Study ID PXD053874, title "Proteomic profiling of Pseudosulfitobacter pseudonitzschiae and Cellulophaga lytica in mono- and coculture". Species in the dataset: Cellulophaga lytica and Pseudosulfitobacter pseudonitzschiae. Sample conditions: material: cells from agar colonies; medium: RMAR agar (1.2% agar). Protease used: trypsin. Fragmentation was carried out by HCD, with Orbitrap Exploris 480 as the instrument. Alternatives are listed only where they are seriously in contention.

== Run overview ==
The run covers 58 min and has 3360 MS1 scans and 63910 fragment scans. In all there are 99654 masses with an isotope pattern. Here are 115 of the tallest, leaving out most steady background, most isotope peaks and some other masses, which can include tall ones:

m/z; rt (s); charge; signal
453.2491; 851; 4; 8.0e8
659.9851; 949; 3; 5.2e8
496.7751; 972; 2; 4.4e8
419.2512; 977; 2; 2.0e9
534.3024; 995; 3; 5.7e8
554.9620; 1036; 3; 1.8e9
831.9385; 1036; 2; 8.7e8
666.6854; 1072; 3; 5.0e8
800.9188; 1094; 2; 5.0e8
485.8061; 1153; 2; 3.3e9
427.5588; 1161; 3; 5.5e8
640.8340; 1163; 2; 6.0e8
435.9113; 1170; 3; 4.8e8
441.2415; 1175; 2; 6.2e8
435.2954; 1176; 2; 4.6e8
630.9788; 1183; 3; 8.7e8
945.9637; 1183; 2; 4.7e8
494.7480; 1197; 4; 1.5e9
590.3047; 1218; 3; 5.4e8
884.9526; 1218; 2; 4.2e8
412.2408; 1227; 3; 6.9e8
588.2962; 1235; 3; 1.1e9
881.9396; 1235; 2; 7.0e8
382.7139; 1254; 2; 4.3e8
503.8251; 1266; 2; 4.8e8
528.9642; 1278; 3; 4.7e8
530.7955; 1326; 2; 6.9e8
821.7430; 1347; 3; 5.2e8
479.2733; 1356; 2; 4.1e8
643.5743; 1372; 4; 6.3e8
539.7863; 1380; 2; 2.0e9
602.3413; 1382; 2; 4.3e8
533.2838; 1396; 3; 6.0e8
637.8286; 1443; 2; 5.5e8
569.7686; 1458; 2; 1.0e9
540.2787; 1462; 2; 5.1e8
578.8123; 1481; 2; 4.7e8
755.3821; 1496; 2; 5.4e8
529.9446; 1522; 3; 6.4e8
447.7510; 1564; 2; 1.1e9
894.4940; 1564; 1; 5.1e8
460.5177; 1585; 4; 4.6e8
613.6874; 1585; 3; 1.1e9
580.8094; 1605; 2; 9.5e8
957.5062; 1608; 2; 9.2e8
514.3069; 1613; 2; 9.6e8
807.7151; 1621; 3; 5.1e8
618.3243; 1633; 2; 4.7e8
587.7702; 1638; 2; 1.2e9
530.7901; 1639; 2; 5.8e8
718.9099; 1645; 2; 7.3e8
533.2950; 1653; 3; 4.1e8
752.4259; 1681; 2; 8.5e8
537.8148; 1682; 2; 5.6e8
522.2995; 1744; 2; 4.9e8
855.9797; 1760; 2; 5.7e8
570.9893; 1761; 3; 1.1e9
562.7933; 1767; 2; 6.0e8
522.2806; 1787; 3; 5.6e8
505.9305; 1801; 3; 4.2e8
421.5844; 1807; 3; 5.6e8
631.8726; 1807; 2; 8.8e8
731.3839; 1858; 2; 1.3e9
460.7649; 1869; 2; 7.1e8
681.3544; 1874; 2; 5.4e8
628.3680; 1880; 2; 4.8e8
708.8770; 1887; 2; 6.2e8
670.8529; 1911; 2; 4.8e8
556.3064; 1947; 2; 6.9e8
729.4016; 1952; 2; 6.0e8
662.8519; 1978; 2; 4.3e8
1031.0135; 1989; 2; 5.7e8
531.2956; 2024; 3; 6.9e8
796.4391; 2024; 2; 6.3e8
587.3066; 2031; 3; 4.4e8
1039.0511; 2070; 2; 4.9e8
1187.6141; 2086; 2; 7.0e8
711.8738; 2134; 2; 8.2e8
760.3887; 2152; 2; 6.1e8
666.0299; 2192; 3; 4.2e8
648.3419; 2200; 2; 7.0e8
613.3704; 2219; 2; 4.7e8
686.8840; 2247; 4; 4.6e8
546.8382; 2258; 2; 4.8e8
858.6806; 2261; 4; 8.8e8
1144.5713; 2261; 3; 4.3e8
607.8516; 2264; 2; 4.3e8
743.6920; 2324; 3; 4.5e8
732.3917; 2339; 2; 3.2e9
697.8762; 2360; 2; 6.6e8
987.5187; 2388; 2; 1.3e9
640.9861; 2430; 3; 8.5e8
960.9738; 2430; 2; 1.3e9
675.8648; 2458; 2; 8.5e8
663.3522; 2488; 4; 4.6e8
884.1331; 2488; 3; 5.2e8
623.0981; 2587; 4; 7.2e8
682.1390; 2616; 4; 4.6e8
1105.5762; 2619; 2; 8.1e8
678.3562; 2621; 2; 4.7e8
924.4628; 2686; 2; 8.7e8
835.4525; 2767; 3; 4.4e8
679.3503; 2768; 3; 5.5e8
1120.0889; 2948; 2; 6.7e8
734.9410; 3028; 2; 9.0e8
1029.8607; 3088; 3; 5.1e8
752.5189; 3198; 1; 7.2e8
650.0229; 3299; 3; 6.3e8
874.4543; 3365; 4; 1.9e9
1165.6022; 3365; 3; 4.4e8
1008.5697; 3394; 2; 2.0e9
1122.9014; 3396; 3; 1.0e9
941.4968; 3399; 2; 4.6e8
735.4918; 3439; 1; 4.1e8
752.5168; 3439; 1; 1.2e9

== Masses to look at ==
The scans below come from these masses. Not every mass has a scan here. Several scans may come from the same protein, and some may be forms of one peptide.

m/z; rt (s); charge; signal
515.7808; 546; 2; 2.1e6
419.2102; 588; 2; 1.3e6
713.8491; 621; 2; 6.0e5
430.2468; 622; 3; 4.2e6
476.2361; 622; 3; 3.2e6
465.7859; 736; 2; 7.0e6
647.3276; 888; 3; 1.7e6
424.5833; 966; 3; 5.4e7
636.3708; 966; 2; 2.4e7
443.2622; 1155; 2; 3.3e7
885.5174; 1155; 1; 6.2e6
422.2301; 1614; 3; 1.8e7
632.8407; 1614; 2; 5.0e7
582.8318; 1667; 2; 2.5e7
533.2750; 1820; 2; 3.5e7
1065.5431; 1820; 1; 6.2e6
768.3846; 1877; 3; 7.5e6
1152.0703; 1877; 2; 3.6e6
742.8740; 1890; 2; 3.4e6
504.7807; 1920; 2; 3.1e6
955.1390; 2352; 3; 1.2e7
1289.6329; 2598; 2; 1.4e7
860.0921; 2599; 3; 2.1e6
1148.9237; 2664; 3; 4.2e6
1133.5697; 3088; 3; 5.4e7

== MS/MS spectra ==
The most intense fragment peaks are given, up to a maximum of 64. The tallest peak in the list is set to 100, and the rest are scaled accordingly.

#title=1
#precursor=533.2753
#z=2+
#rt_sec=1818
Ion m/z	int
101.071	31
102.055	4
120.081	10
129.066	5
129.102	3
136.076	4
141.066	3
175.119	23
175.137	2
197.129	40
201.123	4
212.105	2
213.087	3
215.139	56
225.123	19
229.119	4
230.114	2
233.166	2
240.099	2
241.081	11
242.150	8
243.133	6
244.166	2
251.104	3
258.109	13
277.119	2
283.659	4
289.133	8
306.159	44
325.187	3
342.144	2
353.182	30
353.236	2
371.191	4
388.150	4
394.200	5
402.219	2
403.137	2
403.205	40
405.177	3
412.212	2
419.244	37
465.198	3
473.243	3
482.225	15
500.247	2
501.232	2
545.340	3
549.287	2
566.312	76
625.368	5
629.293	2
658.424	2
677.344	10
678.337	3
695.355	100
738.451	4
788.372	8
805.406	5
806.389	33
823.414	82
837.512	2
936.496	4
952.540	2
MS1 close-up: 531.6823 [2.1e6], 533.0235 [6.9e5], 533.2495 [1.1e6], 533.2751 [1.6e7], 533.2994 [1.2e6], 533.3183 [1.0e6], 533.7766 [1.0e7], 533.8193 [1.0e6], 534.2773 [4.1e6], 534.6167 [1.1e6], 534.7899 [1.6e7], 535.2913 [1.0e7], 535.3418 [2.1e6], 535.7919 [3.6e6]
Candidate: ELQEFIMR [0.99]
Protein: Probable ATP-binding protein YbiT (Celly_2667, F0R9Y9)
Peak annotations: Imm-Q 101.071; a1 102.055; Imm-F 120.081; y1 175.119; a2 215.139; b2-H2O 225.123; int(QE-CO) 230.114; int(QE-H2O) 240.099; int(LQ) 242.150; b2 243.133; int(QE) 258.109; int(EF) 277.119; y4^2 283.659; y2-NH3 289.133; y2 306.159; b3-H2O 353.182; b3 371.191; y3-NH3 402.219; y6-H2O^2 403.205; int(QEF) 405.177; y6^2 412.212; y3 419.244; b4-H2O 482.225; y4-NH3 549.287; y4 566.312; b5-H2O 629.293; y5-H2O 677.344; y5 695.355; y6-H2O 805.406; y6-NH3 806.389; y6 823.414; y7 936.496

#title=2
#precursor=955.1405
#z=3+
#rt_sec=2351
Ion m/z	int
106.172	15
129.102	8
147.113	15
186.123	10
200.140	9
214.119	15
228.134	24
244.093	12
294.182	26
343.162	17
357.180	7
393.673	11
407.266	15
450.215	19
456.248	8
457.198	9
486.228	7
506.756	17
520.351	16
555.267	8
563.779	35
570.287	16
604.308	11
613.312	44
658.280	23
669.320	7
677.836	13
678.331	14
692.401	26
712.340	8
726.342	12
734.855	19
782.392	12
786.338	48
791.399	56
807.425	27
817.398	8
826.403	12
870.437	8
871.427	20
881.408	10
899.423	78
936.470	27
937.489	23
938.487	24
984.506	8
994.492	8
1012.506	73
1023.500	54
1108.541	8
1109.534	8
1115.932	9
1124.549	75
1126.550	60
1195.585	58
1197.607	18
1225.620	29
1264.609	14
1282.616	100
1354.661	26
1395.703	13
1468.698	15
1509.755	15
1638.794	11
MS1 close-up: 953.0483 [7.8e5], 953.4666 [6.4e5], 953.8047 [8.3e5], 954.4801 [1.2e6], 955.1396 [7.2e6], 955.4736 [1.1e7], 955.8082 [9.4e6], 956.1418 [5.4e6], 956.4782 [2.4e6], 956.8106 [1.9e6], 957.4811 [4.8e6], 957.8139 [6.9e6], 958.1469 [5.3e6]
Candidate: EREAGDQILNVENLSATSEDGDLLFK [0.99]
Protein: Probable ATP-binding protein YbiT (Celly_2667, F0R9Y9)
Peak annotations: y1-H2O 129.102; y1 147.113; int(NV-CO) 186.123; int(LN-CO) 200.140; int(NV) 214.119; int(LN) 228.134; int(DQ) 244.093; y2 294.182; int(NVE) 343.162; int(DQI) 357.180; b7^2 393.673; y3 407.266; b8^2 450.215; int(LNVE) 456.248; b4 486.228; b9^2 506.756; y4 520.351; b10-NH3^2 555.267; b10^2 563.779; b11-H2O^2 604.308; b11^2 613.312; b6 658.280; b12-NH3^2 669.320; b12^2 677.836; y6 692.401; b13-NH3^2 726.342; b13^2 734.855; b14-H2O^2 782.392; b7 786.338; b14^2 791.399; y7 807.425; b15-NH3^2 826.403; b16^2 870.437; a8 871.427; b8-H2O 881.408; b8 899.423; y8 936.470; a9 984.506; b9-H2O 994.492; b9 1012.506; y9 1023.500; b10-H2O 1108.541; y10 1124.549; b10 1126.550; y11 1195.585; b11 1225.620; y12-H2O 1264.609; y12 1282.616; b12 1354.661; y13 1395.703; b13 1468.698; y14 1509.755; y15 1638.794

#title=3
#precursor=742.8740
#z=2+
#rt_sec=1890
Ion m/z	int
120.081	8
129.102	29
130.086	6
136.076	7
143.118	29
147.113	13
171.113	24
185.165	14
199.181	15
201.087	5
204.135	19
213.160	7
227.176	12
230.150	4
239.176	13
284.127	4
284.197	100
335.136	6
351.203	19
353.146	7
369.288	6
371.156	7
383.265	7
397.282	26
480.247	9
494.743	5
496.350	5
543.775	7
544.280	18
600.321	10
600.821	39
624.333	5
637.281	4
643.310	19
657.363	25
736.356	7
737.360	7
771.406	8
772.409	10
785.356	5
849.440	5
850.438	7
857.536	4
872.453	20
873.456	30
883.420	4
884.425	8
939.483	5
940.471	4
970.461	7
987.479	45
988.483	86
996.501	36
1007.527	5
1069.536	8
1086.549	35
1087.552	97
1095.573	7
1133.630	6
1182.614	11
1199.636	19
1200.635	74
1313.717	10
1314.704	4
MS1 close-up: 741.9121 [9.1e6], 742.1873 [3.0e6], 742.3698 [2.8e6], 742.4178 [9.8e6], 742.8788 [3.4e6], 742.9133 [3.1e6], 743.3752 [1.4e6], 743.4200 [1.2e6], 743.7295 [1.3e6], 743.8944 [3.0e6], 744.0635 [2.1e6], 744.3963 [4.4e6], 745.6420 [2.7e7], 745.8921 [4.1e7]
Candidate: EATSVGSDLSNYLK at M+1 [0.90]
Peak annotations: y1-H2O 129.102; y1-NH3 130.086; Imm-Y 136.076; y1 147.113; b2 201.087; b3-H2O 284.127; b4-H2O 371.156; y5 624.333; y8 939.483; y9 996.501; y10 1095.573; y11 1182.614
Probable co-eluting peptide: GLILVDTKYEFGK (2+), giving b2 171.113; y2 204.135; b3 284.197; y3 351.203; b4 397.282; y4 480.247; b5 496.350; y5 643.310; y6 771.406; y7 872.453; y8 987.479; y9 1086.549; y10 1199.636

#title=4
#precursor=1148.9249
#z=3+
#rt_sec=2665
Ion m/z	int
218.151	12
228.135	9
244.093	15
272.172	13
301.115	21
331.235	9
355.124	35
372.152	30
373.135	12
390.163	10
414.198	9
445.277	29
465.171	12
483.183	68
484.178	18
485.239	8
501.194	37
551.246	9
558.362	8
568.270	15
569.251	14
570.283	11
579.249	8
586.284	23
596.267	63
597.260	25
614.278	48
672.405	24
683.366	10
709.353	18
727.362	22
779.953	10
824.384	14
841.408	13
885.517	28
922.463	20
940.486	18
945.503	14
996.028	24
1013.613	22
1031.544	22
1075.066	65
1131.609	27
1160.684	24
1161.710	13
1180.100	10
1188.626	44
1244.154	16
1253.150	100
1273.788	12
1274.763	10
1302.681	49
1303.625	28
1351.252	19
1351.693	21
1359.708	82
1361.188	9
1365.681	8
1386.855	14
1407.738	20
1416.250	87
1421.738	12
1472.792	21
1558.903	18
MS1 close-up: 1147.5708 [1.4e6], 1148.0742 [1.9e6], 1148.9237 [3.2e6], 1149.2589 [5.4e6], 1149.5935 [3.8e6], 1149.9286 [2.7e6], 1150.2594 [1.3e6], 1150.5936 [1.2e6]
Candidate: EAGDQILNVENLSATSEDGDLLFKNVNINLAK [0.99]
Protein: Probable ATP-binding protein YbiT (Celly_2667, F0R9Y9)
Peak annotations: y2 218.151; int(LN) 228.135; int(DQ) 244.093; int(GDQ) 301.115; y3 331.235; b4-H2O 355.124; int(AGDQ) 372.152; b4 373.135; int(GDQI) 414.198; y4 445.277; b5-H2O 483.183; b5 501.194; y5 558.362; a6 586.284; b6-H2O 596.267; b6-NH3 597.260; b6 614.278; y6 672.405; b7-H2O 709.353; b7 727.362; y14^2 779.953; b8-NH3 824.384; b8 841.408; y8 885.517; b9-H2O 922.463; b9 940.486; y17^2 945.503; y18^2 996.028; y9 1013.613; y19^2 1031.544; y20^2 1075.066; y21^2 1131.609; y10 1160.684; y22-NH3^2 1180.100; y22^2 1188.626; y23-H2O^2 1244.154; y23^2 1253.150; y24^2 1302.681; y25^2 1359.708; b13-H2O 1365.681; y12 1386.855; y26-NH3^2 1407.738; y26^2 1416.250; y27^2 1472.792; y14 1558.903

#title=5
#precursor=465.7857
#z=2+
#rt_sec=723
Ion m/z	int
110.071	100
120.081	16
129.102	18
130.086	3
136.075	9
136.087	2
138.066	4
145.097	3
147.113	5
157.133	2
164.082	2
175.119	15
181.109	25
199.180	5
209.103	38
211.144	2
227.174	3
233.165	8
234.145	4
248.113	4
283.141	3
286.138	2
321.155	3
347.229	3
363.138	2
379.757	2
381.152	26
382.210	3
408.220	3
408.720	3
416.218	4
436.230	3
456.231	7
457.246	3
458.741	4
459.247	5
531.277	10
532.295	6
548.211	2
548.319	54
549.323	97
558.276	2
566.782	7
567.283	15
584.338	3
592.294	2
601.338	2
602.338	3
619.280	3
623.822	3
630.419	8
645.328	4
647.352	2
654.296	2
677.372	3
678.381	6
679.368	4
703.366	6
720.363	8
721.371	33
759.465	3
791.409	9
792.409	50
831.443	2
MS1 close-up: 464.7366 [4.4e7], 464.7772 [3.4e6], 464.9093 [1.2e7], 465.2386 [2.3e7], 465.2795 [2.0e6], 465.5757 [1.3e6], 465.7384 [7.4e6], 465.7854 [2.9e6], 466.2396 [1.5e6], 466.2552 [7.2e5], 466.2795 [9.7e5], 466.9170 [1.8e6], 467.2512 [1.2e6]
Candidate: GDKVAIISK [0.75]
Protein: Probable ATP-binding protein YbiT (Celly_2667, F0R9Y9), if the peptide is right
Peak annotations: y1-H2O 129.102; y1-NH3 130.086; y1 147.113; y2 234.145; b3-H2O 283.141; y3 347.229; y7^2 379.757; b4-H2O 382.210; b6 584.338; y6 630.419
Probable co-eluting peptide: HAGDPLYR (2+), giving y1 175.119; b2 209.103; b4 381.152; y4 548.319; y6 720.363; y7 791.409

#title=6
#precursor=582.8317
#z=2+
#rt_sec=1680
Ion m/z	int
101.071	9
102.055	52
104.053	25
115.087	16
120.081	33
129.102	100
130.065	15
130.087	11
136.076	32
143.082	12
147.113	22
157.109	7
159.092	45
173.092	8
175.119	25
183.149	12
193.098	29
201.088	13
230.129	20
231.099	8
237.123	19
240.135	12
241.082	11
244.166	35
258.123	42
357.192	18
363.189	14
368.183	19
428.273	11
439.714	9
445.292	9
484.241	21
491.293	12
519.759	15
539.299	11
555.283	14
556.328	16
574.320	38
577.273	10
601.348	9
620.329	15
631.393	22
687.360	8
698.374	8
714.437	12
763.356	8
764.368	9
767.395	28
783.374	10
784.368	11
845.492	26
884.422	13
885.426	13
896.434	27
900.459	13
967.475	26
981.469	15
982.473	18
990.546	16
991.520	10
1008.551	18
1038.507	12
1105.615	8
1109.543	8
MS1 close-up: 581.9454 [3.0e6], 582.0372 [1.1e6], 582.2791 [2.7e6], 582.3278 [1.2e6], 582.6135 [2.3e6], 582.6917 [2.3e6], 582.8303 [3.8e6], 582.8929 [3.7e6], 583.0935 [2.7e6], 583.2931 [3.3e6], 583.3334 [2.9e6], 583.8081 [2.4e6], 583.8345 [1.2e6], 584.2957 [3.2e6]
Candidate: RYPAIIFER [0.99]
Protein: Probable ATP-binding protein YbiT (Celly_2667, F0R9Y9)
Peak annotations: Imm-E 102.055; Imm-F 120.081; Imm-Y 136.076; y1-H2O 157.109; y1 175.119; p-NH3^2 574.320; b5 601.348; b6 714.437; y7 845.492; b8 990.546; y8-NH3 991.520; y8 1008.551
Probable co-eluting peptide: GYKNNWPTSSMSFPK (3+), giving y1 147.113; y2 244.166; b5 577.273; b6 763.356; y7 783.374; y8 884.422; y9 981.469

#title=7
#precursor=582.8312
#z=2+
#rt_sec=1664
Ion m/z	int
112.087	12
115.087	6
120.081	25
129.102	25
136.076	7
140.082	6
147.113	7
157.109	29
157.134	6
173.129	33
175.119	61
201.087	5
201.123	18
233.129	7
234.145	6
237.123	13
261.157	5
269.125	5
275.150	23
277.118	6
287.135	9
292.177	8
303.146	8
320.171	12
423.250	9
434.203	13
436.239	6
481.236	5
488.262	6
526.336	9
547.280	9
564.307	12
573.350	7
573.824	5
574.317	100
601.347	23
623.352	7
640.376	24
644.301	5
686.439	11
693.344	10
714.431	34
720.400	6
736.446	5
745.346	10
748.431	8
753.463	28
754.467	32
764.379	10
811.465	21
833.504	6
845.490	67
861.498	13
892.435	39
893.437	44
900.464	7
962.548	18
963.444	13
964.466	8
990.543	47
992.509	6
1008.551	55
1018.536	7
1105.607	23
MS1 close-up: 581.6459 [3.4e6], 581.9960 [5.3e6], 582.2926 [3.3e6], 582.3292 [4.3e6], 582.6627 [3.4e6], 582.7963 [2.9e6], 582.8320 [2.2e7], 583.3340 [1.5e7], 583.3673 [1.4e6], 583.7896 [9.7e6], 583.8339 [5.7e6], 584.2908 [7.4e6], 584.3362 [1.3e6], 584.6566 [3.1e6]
Same precursor as scan 6 and at about the same time. Shared peaks include scan 6's b5, b6, b8, y1, y7 and y8.
Candidate: RYPAIIFER [0.99]
Protein: Probable ATP-binding protein YbiT (Celly_2667, F0R9Y9)
Peak annotations: Imm-R-NH3 112.087; Imm-F 120.081; Imm-Y 136.076; y1-H2O 157.109; y1 175.119; int(FE) 277.118; y2-NH3 287.135; a2 292.177; b2-NH3 303.146; b2 320.171; y7^2 423.250; y3-NH3 434.203; b4 488.262; a5 573.350; p-H2O^2 573.824; p-NH3^2 574.317; b5 601.347; a6 686.439; b6 714.431; y6 748.431; a7 833.504; y7 845.490; b7 861.498; a8 962.548; b8 990.543; y8 1008.551
Probable co-eluting peptide: KGLNINLVGAAEQTTSK (3+), giving y1 147.113; y2 234.145; y4 436.239; b5 526.336; b6 640.376; y6 693.344; b7 753.463; y7 764.379; y9 892.435

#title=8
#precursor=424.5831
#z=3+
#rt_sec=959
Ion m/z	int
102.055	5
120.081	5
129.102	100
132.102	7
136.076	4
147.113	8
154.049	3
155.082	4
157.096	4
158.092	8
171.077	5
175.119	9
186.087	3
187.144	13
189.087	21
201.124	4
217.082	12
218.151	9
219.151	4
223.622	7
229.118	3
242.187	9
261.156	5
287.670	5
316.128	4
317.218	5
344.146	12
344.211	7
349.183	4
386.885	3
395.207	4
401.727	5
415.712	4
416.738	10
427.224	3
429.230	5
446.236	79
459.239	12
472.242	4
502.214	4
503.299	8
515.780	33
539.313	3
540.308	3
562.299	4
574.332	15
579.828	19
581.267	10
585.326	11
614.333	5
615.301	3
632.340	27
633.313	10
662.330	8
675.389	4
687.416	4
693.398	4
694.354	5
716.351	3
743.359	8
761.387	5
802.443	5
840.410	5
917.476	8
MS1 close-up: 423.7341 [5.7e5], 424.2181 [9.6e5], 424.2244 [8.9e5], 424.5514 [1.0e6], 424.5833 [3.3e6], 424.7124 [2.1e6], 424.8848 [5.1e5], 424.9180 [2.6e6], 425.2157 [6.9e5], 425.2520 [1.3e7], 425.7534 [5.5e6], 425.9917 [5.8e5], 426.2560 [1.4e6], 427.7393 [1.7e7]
Candidate: LKIDDIKPSSR [0.99]
Protein: Probable ATP-binding protein YbiT (Celly_2667, F0R9Y9)
Peak annotations: y1-NH3 158.092; y1 175.119; y4^2 223.622; b2 242.187; y5^2 287.670; int(IDD) 344.146; y6^2 344.211; y3 349.183; y10^3 386.885; y7^2 401.727; y4 446.236; y8^2 459.239; int(KIDD) 472.242; y9^2 515.780; b10-H2O^2 540.308; y5 574.332; y10^2 579.828; b5 585.326; y6 687.416; y7 802.443; y8 917.476

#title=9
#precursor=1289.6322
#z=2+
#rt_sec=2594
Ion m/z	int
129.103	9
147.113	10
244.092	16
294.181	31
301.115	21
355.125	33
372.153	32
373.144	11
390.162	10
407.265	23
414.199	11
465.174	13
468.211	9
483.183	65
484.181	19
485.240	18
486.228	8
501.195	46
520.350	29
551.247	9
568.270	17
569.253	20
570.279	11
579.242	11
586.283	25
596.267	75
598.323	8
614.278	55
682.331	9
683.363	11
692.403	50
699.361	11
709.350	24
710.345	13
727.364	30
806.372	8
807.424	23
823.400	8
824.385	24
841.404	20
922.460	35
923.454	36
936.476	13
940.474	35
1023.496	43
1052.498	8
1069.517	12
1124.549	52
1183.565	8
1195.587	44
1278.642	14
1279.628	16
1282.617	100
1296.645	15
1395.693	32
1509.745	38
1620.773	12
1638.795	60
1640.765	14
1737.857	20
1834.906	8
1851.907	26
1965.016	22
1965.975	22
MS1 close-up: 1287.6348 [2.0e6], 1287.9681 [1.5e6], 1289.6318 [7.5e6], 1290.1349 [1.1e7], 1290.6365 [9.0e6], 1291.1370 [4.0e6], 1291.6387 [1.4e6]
Relative to scan 2, the neutral mass is about 285.15 Da lighter. The peaks in common include scan 2's y8, y9, y10, y11, y12, y13, y14 and y15. Moved by the same mass: scan 2's b7 to 501.195 (b5 here), b8 to 614.278 (b6 here), b9 to 727.364 (b7 here), b10 to 841.404 (b8 here), b11 to 940.474 (b9 here).
Candidate: EAGDQILNVENLSATSEDGDLLFK [0.99]
Protein: Probable ATP-binding protein YbiT (Celly_2667, F0R9Y9)
Peak annotations: y1-H2O 129.103; y1 147.113; int(DQ) 244.092; y2 294.181; int(GDQ) 301.115; b4-H2O 355.125; int(AGDQ) 372.153; y3 407.265; int(GDQI) 414.199; b5-H2O 483.183; b5 501.195; y4 520.350; a6 586.283; b6-H2O 596.267; b6 614.278; y6 692.403; b7-H2O 709.350; b7 727.364; y7 807.424; b8-H2O 823.400; b8-NH3 824.385; b8 841.404; b9-H2O 922.460; b9-NH3 923.454; y8 936.476; b9 940.474; y9 1023.496; b10-NH3 1052.498; b10 1069.517; y10 1124.549; b11 1183.565; y11 1195.587; b12-H2O 1278.642; b12-NH3 1279.628; y12 1282.617; b12 1296.645; y13 1395.693; y14 1509.745; y15-H2O 1620.773; y15 1638.795; y16 1737.857; y17 1851.907

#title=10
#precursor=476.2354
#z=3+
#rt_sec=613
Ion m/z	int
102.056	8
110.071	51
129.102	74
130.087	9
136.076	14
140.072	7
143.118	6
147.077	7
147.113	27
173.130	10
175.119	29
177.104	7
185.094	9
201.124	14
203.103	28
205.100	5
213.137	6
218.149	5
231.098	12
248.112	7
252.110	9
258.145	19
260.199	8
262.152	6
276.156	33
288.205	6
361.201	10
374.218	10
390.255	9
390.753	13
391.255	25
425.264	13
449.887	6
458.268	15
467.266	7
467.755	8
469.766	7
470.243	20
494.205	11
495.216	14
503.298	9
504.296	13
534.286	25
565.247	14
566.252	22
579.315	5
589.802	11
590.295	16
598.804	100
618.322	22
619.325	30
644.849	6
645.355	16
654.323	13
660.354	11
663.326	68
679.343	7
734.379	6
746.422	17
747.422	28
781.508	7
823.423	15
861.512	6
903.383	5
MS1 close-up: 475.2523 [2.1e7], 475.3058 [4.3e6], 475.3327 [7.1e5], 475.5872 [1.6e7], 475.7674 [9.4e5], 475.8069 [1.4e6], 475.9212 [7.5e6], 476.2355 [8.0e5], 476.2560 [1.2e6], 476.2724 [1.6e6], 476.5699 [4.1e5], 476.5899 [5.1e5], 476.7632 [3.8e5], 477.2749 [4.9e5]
Candidate: TEEEREEVHIR [0.99]
Protein: Probable ATP-binding protein YbiT (Celly_2667, F0R9Y9)
Peak annotations: Imm-E 102.056; Imm-H 110.071; y1 175.119; a2 203.103; y3^2 213.137; b2 231.098; y2 288.205; y3 425.264; y7^2 469.766; p-H2O^3 470.243; y8^2 534.286; y9-H2O^2 589.802; y9-NH3^2 590.295; y9^2 598.804; y10-H2O^2 654.323; y10^2 663.326; b7 903.383
Probable co-eluting peptide: HNQNAIKDQLSR (3+), giving b2 252.110; y2 262.152; y4 503.298; b5 565.247; y5 618.322; y6 746.422

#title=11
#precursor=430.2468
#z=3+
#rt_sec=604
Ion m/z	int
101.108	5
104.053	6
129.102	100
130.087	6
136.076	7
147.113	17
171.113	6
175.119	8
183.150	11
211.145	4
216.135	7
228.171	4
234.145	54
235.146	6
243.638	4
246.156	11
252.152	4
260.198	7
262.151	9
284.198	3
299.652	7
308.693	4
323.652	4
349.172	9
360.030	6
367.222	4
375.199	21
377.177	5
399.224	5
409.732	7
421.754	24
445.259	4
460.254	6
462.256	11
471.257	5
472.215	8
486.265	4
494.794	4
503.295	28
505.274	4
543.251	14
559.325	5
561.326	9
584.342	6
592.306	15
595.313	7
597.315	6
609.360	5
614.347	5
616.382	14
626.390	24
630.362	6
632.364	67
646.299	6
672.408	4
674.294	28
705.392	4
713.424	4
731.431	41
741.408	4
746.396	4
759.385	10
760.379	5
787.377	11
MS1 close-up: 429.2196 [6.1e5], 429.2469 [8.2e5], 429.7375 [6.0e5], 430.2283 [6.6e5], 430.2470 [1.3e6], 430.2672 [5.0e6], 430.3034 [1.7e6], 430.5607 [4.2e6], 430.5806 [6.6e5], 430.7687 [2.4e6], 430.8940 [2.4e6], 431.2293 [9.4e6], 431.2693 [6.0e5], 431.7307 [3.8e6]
Candidate: GDKVAIISKDSR [0.90]
Protein: Probable ATP-binding protein YbiT (Celly_2667, F0R9Y9)
Peak annotations: Imm-K 101.108; y1 175.119; y2 262.151; y3 377.177; y8^2 445.259; b5 471.257; y9^2 494.794; y4 505.274; b6 584.342; y5 592.306; y6 705.392
Probable co-eluting peptide: KVAVLDSK (2+), giving y1 147.113; b2 228.171; y2 234.145; y3 349.172; y4 462.256; y5 561.326; b6 626.390; y6 632.364; b7 713.424; y7 731.431

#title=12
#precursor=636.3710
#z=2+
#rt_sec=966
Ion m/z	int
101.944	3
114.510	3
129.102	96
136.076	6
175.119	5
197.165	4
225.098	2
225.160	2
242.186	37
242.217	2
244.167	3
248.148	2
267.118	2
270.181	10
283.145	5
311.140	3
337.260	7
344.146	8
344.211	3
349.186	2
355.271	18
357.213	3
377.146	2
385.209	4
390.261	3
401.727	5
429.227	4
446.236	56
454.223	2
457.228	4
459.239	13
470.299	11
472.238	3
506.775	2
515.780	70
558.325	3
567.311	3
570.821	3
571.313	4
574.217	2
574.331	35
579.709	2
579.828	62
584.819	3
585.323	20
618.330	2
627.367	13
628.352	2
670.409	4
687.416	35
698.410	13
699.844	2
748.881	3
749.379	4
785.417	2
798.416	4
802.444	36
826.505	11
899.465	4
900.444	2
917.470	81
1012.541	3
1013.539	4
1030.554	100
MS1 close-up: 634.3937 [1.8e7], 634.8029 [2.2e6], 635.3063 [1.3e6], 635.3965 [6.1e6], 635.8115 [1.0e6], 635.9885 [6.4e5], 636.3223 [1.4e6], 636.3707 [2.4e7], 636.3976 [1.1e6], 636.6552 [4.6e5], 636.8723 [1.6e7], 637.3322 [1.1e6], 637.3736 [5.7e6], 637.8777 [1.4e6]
Same neutral mass as scan 8, in a different charge state and at about the same time. The peaks in common include scan 8's y6, y6^2, y7, y7^2, y8, y8^2, y9^2 and y10^2.
Candidate: LKIDDIKPSSR [0.99]
Protein: Probable ATP-binding protein YbiT (Celly_2667, F0R9Y9)
Peak annotations: y1 175.119; b2-NH3 225.160; b2 242.186; b3-H2O 337.260; int(IDD) 344.146; y6^2 344.211; y3 349.186; b3 355.271; int(KID) 357.213; y7^2 401.727; y4 446.236; int(IDDI) 457.228; y8^2 459.239; b4 470.299; int(KIDD) 472.238; y9-H2O^2 506.775; y9^2 515.780; b5-H2O 567.311; y10-H2O^2 570.821; y10-NH3^2 571.313; y5 574.331; y10^2 579.828; b5 585.323; p-H2O^2 627.367; y6 687.416; b6 698.410; y7-NH3 785.417; y7 802.444; b7 826.505; y8-H2O 899.465; y8-NH3 900.444; y8 917.470; y9-H2O 1012.541; y9 1030.554

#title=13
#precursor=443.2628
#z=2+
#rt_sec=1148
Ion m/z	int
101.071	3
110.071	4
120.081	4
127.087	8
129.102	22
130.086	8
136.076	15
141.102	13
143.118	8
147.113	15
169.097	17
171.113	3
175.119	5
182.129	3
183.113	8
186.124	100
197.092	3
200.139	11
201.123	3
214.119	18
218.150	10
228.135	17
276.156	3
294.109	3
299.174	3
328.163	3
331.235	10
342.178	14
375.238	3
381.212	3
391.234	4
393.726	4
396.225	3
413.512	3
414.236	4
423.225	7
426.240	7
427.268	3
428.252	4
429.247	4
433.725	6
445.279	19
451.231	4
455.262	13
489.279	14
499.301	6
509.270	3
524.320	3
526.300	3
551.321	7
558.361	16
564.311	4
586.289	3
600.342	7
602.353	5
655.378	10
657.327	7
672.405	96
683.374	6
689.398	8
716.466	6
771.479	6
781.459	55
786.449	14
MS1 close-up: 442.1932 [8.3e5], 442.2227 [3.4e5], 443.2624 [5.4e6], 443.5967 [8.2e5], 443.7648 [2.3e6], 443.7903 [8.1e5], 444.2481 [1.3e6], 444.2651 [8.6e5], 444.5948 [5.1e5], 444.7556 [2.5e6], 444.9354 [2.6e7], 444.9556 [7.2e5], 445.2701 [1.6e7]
Against scan 4, the neutral mass is about 2559.24 Da lighter. The peaks in common include that scan's y2, y3, y4, y5 and y6.
Candidate: NVNINLAK [0.99]
Protein: Probable ATP-binding protein YbiT (Celly_2667, F0R9Y9)
Peak annotations: y1-H2O 129.102; y1-NH3 130.086; y1 147.113; a2 186.124; b2-NH3 197.092; y2-H2O 200.139; y2-NH3 201.123; b2 214.119; y2 218.150; b3 328.163; y3 331.235; int(NIN) 342.178; y4-H2O 427.268; y4-NH3 428.252; y4 445.279; int(NINL) 455.262; y5 558.361; y6-NH3 655.378; y6 672.405; y7 771.479
Probable co-eluting peptide: QVAYFEK (2+), giving b2 228.135; y2 276.156; b3 299.174; y3 423.225; y4 586.289; y5 657.327

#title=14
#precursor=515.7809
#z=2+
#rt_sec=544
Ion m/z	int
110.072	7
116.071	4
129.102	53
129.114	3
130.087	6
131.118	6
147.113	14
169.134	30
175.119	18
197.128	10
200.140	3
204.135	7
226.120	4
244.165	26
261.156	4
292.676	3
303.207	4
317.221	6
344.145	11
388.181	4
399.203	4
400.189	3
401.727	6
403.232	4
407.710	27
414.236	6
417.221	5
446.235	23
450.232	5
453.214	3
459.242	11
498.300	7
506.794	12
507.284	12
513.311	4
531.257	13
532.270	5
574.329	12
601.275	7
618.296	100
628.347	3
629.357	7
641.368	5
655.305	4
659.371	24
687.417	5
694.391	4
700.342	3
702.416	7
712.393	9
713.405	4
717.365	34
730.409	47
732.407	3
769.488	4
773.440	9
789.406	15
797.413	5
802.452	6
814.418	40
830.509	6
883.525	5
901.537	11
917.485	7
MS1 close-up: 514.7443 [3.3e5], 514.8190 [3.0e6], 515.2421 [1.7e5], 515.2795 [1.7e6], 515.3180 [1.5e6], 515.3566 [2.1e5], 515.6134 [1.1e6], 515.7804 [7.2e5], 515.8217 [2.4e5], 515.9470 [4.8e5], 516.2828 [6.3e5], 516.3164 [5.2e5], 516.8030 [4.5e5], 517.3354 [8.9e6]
Relative to scan 12, the neutral mass is about 241.18 Da lighter. Recurring here: that scan's y1, y4, y5, y6, y7, y7^2, y8 and y8^2. Moved by the same mass: scan 12's b5 to 344.145 (b3 here).
Candidate: IDDIKPSSR [0.90]
Protein: Probable ATP-binding protein YbiT (Celly_2667, F0R9Y9)
Peak annotations: Imm-R 129.114; y1 175.119; b3 344.145; y7^2 401.727; y4 446.235; y8-H2O^2 450.232; y8^2 459.242; y5 574.329; y6 687.417; y7 802.452; y8 917.485
Probable co-eluting peptide: KLTTSAGAPVSNNQR (3+), giving y3 417.221; y5 618.296; b7 659.371; y6 717.365; b8 730.409; y7 814.418

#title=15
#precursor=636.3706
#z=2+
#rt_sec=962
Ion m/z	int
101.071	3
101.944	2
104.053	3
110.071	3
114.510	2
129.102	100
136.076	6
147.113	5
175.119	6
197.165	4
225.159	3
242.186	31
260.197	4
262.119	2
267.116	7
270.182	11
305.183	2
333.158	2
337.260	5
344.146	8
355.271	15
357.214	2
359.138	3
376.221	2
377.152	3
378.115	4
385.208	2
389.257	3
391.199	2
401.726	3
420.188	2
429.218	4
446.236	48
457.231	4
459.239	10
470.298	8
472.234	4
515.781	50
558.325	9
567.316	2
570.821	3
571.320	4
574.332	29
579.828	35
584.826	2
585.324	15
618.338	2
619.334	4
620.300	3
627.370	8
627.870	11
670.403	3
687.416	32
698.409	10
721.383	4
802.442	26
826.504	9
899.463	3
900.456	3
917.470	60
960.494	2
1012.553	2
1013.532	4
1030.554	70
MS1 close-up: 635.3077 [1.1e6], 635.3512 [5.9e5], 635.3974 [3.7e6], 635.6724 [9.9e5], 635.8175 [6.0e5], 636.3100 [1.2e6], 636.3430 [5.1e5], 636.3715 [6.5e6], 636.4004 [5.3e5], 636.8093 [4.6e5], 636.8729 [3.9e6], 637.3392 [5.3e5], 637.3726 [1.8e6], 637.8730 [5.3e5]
Same precursor as scan 12 and at about the same time. The peaks in common include that scan's y6, y7, y7^2, y8, y8^2, y9, y9^2 and y10^2.
Candidate: LKIDDIKPSSR [0.99]
Protein: Probable ATP-binding protein YbiT (Celly_2667, F0R9Y9)
Peak annotations: y1 175.119; b2-NH3 225.159; b2 242.186; b3-H2O 337.260; int(IDD) 344.146; b3 355.271; int(KID) 357.214; y7^2 401.726; y4 446.236; int(IDDI) 457.231; y8^2 459.239; b4 470.298; y9^2 515.781; b5-H2O 567.316; y10-H2O^2 570.821; y10-NH3^2 571.320; y5 574.332; y10^2 579.828; b5 585.324; p-H2O^2 627.370; p-H2O^2 isotope 627.870; y6 687.416; b6 698.409; y7 802.442; b7 826.504; y8-H2O 899.463; y8 917.470; y9-H2O 1012.553; y9-NH3 1013.532; y9 1030.554

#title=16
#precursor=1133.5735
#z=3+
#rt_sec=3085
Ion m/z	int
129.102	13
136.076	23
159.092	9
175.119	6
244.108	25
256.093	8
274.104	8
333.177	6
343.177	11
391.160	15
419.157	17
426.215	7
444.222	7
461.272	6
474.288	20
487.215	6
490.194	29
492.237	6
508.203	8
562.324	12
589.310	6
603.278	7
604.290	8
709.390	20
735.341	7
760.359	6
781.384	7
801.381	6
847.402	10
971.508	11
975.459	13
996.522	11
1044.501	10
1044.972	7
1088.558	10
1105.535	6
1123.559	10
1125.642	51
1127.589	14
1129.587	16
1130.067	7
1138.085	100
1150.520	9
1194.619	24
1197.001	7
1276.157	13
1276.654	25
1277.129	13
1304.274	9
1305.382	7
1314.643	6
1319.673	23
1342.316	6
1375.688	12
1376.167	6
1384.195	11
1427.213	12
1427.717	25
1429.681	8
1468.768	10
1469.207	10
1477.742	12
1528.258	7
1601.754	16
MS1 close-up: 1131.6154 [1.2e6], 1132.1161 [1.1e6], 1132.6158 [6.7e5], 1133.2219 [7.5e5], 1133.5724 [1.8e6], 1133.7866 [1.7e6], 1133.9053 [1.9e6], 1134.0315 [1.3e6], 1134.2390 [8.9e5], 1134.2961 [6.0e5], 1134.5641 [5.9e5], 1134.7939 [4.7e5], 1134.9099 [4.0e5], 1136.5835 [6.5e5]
Candidate: WGVTTSQSYLPADNSEFFNKPINLVDWLR at M+1 [0.90]
Protein: Probable ATP-binding protein YbiT (Celly_2667, F0R9Y9)
Peak annotations: Imm-Y 136.076; Imm-W 159.092; y1 175.119; b2 244.108; b3 343.177; b4-H2O 426.215; b4 444.222; y3 474.288; y4 589.310; b7 760.359; b8 847.402; y16^2 996.522; b10-H2O 1105.535; b10 1123.559; y9 1125.642; y19^2 1138.085; y20^2 1194.619; y21^2 1276.157; y21^2 isotope 1276.654; y22^2 1319.673; y24^2 1427.213; y24^2 isotope 1427.717; y25-NH3^2 1469.207; y25^2 1477.742; y26^2 1528.258

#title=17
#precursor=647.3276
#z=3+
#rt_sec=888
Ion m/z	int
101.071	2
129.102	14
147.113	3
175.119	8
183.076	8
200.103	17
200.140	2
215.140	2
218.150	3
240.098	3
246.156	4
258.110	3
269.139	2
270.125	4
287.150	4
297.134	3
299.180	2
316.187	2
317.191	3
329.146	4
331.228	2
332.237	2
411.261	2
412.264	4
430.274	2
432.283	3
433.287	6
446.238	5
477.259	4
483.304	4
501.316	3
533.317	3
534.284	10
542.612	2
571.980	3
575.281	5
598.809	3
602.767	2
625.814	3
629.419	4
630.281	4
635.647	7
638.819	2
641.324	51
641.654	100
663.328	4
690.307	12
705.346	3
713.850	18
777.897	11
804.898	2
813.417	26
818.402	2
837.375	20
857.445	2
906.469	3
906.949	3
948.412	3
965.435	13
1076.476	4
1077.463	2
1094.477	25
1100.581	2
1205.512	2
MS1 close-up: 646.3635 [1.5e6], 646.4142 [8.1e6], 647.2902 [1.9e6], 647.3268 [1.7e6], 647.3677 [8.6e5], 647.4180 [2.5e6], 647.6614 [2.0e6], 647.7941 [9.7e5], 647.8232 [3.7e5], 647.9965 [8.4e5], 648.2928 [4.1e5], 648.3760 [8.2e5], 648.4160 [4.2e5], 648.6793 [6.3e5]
Against scan 10, the neutral mass is about 513.28 Da heavier. The peaks in common include that scan's y1, y8^2, y9^2 and y10^2.
Candidate: QWAKTEEEREEVHIR [0.99]
Protein: Probable ATP-binding protein YbiT (Celly_2667, F0R9Y9)
Peak annotations: a1 101.071; y1 175.119; int(AK) 200.140; a2 287.150; b2-H2O 297.134; y8^2 534.284; y13^3 542.612; y9^2 598.809; p-H2O^3 641.324; p-NH3^3 641.654; y10^2 663.328; y11^2 713.850; y12^2 777.897; y13-NH3^2 804.898; y13^2 813.417
Probable co-eluting peptide: AQEQFDEAEAR (2+), giving b2 200.103; y2 246.156; b3 329.146; y4 446.238; y5 575.281; y6 690.307; y7 837.375; y8 965.435; y9 1094.477

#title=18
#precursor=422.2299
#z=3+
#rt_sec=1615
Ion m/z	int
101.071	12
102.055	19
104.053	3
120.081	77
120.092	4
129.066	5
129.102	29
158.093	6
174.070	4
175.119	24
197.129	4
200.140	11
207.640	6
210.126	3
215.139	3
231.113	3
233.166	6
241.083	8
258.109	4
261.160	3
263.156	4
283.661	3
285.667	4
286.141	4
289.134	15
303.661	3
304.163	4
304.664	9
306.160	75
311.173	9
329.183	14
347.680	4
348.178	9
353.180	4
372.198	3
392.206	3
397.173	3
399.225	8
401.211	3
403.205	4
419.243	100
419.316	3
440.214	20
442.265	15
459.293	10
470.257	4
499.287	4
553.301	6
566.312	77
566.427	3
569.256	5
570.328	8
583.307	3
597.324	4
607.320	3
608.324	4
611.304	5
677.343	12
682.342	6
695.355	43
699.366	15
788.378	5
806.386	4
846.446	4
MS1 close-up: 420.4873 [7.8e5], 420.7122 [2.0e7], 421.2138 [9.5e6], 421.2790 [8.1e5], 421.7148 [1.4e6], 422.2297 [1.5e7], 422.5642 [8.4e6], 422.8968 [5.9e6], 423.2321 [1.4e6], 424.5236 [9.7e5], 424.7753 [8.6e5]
Relative to scan 1, this peptide measures about 199.13 Da heavier. The peaks in common include that scan's y1, y2, y3, y4, y4^2 and y5. Moved by the same mass: that scan's b2 to 442.265 (b4 here), b3 to 570.328 (b5 here).
Candidate: AKELQEFIMR [0.99]
Protein: Probable ATP-binding protein YbiT (Celly_2667, F0R9Y9)
Peak annotations: Imm-Q 101.071; Imm-E 102.055; Imm-M 104.053; Imm-F 120.081; y1-NH3 158.093; y1 175.119; b2 200.140; y3^2 210.126; int(FI-CO) 233.166; int(QE) 258.109; int(FI) 261.160; y4^2 283.661; b5^2 285.667; y2-NH3 289.134; y2 306.160; b3-H2O 311.173; b3 329.183; y5^2 348.178; y6-H2O^2 403.205; y3 419.243; b4 442.265; int(KELQ) 499.287; b5-NH3 553.301; y4 566.312; b5 570.328; y9^2 597.324; y5-H2O 677.343; b6-NH3 682.342; y5 695.355; b6 699.366; y6-NH3 806.386

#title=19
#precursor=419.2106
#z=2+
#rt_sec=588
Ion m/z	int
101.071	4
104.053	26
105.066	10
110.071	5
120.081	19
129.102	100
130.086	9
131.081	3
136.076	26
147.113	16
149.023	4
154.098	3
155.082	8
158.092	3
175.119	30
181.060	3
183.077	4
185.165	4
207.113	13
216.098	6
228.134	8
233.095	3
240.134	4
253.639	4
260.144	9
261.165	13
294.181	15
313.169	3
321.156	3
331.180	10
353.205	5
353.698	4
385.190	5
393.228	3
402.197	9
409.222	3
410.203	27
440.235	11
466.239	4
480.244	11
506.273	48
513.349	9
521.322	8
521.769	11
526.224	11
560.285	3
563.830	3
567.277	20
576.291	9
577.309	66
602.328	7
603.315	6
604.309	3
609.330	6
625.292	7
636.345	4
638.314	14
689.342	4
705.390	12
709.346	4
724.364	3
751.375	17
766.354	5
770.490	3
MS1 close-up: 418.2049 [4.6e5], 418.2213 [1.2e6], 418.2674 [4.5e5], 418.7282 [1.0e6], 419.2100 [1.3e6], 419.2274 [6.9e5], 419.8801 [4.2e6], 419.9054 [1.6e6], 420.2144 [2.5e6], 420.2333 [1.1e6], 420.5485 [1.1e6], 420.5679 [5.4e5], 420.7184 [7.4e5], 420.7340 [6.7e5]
Candidate: QAASGEFK [0.99]
Protein: Probable ATP-binding protein YbiT (Celly_2667, F0R9Y9)
Peak annotations: a1 101.071; Imm-F 120.081; y1-H2O 129.102; y1-NH3 130.086; y1 147.113; b2-NH3 183.077; int(ASG) 216.098; y2 294.181; p-H2O^2 410.203; y4 480.244; b6-H2O 526.224; y5 567.277; y6 638.314; y7 709.346

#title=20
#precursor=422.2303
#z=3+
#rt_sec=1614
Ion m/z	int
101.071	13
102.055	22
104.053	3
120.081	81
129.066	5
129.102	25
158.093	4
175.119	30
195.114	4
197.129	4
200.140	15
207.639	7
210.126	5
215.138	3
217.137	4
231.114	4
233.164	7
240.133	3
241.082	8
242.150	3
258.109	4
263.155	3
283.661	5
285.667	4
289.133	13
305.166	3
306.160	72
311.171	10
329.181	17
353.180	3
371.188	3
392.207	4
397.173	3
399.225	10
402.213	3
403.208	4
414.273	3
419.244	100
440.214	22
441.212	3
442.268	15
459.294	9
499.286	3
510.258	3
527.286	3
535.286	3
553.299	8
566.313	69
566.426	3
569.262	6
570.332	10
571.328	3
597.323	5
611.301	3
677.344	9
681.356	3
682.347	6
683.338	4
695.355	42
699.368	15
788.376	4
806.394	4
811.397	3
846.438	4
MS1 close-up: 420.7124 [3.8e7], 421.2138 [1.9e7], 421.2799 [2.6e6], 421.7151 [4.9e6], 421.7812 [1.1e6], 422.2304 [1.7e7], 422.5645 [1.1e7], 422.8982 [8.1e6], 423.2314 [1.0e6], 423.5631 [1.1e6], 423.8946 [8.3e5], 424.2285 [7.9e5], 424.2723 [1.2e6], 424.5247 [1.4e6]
The same precursor as scan 18 and at about the same time. Recurring here: that scan's y1, y2, y3, y3^2, y4, y4^2, y5 and y9^2.
Candidate: AKELQEFIMR [0.99]
Protein: Probable ATP-binding protein YbiT (Celly_2667, F0R9Y9)
Peak annotations: Imm-Q 101.071; Imm-E 102.055; Imm-M 104.053; Imm-F 120.081; y1-NH3 158.093; y1 175.119; b2 200.140; y3^2 210.126; int(LQ) 242.150; int(QE) 258.109; y4^2 283.661; b5^2 285.667; y2-NH3 289.133; y2 306.160; b3-H2O 311.171; b3 329.181; y3-NH3 402.213; y6-H2O^2 403.208; a4 414.273; y3 419.244; b4 442.268; int(KELQ) 499.286; b5-NH3 553.299; y4 566.313; y9^2 597.323; y5-H2O 677.344; b6-H2O 681.356; b6-NH3 682.347; y5 695.355; b6 699.368; y6-NH3 806.394; b7 846.438

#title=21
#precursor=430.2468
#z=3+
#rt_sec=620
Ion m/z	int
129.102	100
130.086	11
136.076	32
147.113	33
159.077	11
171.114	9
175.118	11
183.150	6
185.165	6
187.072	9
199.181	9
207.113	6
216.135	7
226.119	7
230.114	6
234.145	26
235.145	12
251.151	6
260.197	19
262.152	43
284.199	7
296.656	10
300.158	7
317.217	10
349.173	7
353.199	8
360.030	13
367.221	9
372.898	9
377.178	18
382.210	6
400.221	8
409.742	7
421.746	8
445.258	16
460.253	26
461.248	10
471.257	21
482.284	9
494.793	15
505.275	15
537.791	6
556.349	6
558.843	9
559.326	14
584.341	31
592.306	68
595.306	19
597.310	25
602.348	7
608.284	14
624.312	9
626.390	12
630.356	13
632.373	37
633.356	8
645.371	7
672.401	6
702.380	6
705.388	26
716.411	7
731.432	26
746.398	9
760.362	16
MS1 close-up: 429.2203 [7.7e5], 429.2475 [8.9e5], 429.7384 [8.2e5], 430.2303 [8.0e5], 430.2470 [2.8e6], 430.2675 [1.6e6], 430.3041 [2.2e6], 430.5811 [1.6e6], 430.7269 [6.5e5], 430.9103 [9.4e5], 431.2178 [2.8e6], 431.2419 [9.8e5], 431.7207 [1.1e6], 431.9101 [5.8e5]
The same precursor as scan 11 and at about the same time. Recurring here: that scan's y1, y2, y3, y4, y5, y6, y8^2 and y9^2.
Candidate: GDKVAIISKDSR [0.99]
Protein: Probable ATP-binding protein YbiT (Celly_2667, F0R9Y9)
Peak annotations: y1 175.118; y2 262.152; int(VAI) 284.199; y5^2 296.656; y6^2 353.199; y10^3 372.898; y3 377.178; b4-H2O 382.210; b4 400.221; y7^2 409.742; y8^2 445.258; b5 471.257; y9^2 494.793; y4 505.275; a6 556.349; y10^2 558.843; b6 584.341; y5 592.306; y6 705.388

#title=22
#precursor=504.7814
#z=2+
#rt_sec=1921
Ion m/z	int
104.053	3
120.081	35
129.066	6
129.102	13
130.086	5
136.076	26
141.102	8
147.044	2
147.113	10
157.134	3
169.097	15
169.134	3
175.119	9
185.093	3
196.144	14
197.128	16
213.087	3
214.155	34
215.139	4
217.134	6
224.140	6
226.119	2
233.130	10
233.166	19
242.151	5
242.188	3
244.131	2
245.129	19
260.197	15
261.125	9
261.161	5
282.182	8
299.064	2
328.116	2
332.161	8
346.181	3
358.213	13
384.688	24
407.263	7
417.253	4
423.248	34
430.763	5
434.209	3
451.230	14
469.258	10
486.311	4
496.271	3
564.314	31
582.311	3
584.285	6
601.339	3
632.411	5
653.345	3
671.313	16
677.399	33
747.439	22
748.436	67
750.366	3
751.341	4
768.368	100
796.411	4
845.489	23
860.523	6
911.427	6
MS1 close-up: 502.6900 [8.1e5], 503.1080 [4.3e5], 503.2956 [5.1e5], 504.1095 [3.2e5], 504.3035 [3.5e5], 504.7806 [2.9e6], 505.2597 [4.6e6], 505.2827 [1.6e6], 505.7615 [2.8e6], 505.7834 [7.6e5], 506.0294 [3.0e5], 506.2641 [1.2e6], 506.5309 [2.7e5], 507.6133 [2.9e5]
Against scan 7, the neutral mass is about 156.10 Da lighter. Shared peaks include that scan's y1, y6, y7 and y7^2. Moved by the same mass: that scan's b4 to 332.161 (b3 here).
Candidate: YPAIIFER [0.99]
Protein: Probable ATP-binding protein YbiT (Celly_2667, F0R9Y9)
Peak annotations: Imm-F 120.081; Imm-Y 136.076; y1 175.119; a2 233.130; b2 261.125; int(PAI) 282.182; b3 332.161; y7^2 423.248; y3 451.230; p-NH3^2 496.271; y4 564.314; y5 677.399; y6 748.436; y7 845.489
Probable co-eluting peptide: QIPSDFFR (2+), giving b2 242.151; y3 469.258; y4 584.285; y5 671.313; y6 768.368

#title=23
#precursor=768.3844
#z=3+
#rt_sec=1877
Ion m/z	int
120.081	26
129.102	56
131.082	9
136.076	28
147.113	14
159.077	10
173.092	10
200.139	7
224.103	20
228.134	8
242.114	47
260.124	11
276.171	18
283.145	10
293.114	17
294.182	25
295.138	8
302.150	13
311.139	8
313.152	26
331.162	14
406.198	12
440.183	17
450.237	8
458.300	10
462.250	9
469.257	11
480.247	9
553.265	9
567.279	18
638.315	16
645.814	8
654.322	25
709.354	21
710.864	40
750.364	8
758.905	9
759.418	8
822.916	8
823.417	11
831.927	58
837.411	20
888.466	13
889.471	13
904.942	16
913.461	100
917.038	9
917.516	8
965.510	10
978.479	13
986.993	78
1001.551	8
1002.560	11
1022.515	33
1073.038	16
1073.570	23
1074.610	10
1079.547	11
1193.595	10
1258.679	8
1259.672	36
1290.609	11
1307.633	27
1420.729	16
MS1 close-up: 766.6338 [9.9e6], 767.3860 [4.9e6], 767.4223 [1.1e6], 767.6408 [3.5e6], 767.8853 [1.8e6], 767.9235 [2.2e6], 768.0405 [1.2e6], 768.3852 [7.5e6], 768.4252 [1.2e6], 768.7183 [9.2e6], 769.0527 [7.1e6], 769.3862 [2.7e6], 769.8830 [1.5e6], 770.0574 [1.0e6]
Compared with scan 19, this peptide measures about 1465.72 Da heavier. Recurring here: that scan's y1, y2, y4, y5, y6 and y7.
Candidate: ASTAFYEIINNNKQAASGEFK [0.99]
Protein: Probable ATP-binding protein YbiT (Celly_2667, F0R9Y9)
Peak annotations: Imm-F 120.081; y1-H2O 129.102; a2 131.082; Imm-Y 136.076; y1 147.113; b2 159.077; int(TA) 173.092; int(IN-CO) 200.139; int(IN) 228.134; b3-H2O 242.114; b3 260.124; y2-H2O 276.171; int(FY-CO) 283.145; int(YE) 293.114; y2 294.182; int(FY) 311.139; b4-H2O 313.152; b4 331.162; y3-NH3 406.198; int(FYE) 440.183; y4 480.247; int(FYEI) 553.265; y5 567.279; y6 638.315; y12-NH3^2 645.814; y12^2 654.322; y7 709.354; y13^2 710.864; y15-H2O^2 822.916; y15-NH3^2 823.417; y15^2 831.927; y8 837.411; y16-NH3^2 904.942; y16^2 913.461; y9 965.510; y17^2 986.993; y18^2 1022.515; y19^2 1073.038; y10 1079.547; y11 1193.595; y12-NH3 1290.609; y12 1307.633; y13 1420.729

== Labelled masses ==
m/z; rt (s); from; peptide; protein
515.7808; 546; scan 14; IDDIKPSSR; Probable ATP-binding protein YbiT (F0R9Y9)
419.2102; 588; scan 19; QAASGEFK; Probable ATP-binding protein YbiT (F0R9Y9)
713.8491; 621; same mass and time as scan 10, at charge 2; TEEEREEVHIR; Probable ATP-binding protein YbiT (F0R9Y9)
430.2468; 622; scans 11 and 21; GDKVAIISKDSR; Probable ATP-binding protein YbiT (F0R9Y9)
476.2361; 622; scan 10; TEEEREEVHIR; Probable ATP-binding protein YbiT (F0R9Y9)
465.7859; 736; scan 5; GDKVAIISK (uncertain); Probable ATP-binding protein YbiT (F0R9Y9), if the peptide is right
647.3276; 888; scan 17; QWAKTEEEREEVHIR; Probable ATP-binding protein YbiT (F0R9Y9)
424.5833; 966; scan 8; LKIDDIKPSSR; Probable ATP-binding protein YbiT (F0R9Y9)
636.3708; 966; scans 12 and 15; LKIDDIKPSSR; Probable ATP-binding protein YbiT (F0R9Y9)
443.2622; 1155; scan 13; NVNINLAK; Probable ATP-binding protein YbiT (F0R9Y9)
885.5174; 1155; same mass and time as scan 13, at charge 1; NVNINLAK; Probable ATP-binding protein YbiT (F0R9Y9)
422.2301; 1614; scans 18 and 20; AKELQEFIMR; Probable ATP-binding protein YbiT (F0R9Y9)
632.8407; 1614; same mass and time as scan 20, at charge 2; AKELQEFIMR; Probable ATP-binding protein YbiT (F0R9Y9)
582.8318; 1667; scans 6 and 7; RYPAIIFER; Probable ATP-binding protein YbiT (F0R9Y9)
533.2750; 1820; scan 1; ELQEFIMR; Probable ATP-binding protein YbiT (F0R9Y9)
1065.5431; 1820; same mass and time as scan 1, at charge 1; ELQEFIMR; Probable ATP-binding protein YbiT (F0R9Y9)
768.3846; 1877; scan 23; ASTAFYEIINNNKQAASGEFK; Probable ATP-binding protein YbiT (F0R9Y9)
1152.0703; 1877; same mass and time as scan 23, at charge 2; ASTAFYEIINNNKQAASGEFK; Probable ATP-binding protein YbiT (F0R9Y9)
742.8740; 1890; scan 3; EATSVGSDLSNYLK at M+1; -
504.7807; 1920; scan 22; YPAIIFER; Probable ATP-binding protein YbiT (F0R9Y9)
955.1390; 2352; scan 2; EREAGDQILNVENLSATSEDGDLLFK; Probable ATP-binding protein YbiT (F0R9Y9)
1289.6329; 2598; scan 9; EAGDQILNVENLSATSEDGDLLFK; Probable ATP-binding protein YbiT (F0R9Y9)
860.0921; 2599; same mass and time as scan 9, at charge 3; EAGDQILNVENLSATSEDGDLLFK; Probable ATP-binding protein YbiT (F0R9Y9)
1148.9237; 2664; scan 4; EAGDQILNVENLSATSEDGDLLFKNVNINLAK; Probable ATP-binding protein YbiT (F0R9Y9)
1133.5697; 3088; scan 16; WGVTTSQSYLPADNSEFFNKPINLVDWLR at M+1; Probable ATP-binding protein YbiT (F0R9Y9)

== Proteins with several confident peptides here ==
- Scans 1, 2, 4, 6, 7, 8, 9, 10, 11, 12, 13, 14, 15, 16, 17, 18, 19, 20, 21, 22 and 23: 16 peptides of Probable ATP-binding protein YbiT (Celly_2667, F0R9Y9). These scans cover residues 260-269 and 290-420 of its 540 residues. Scan 5 may belong here too.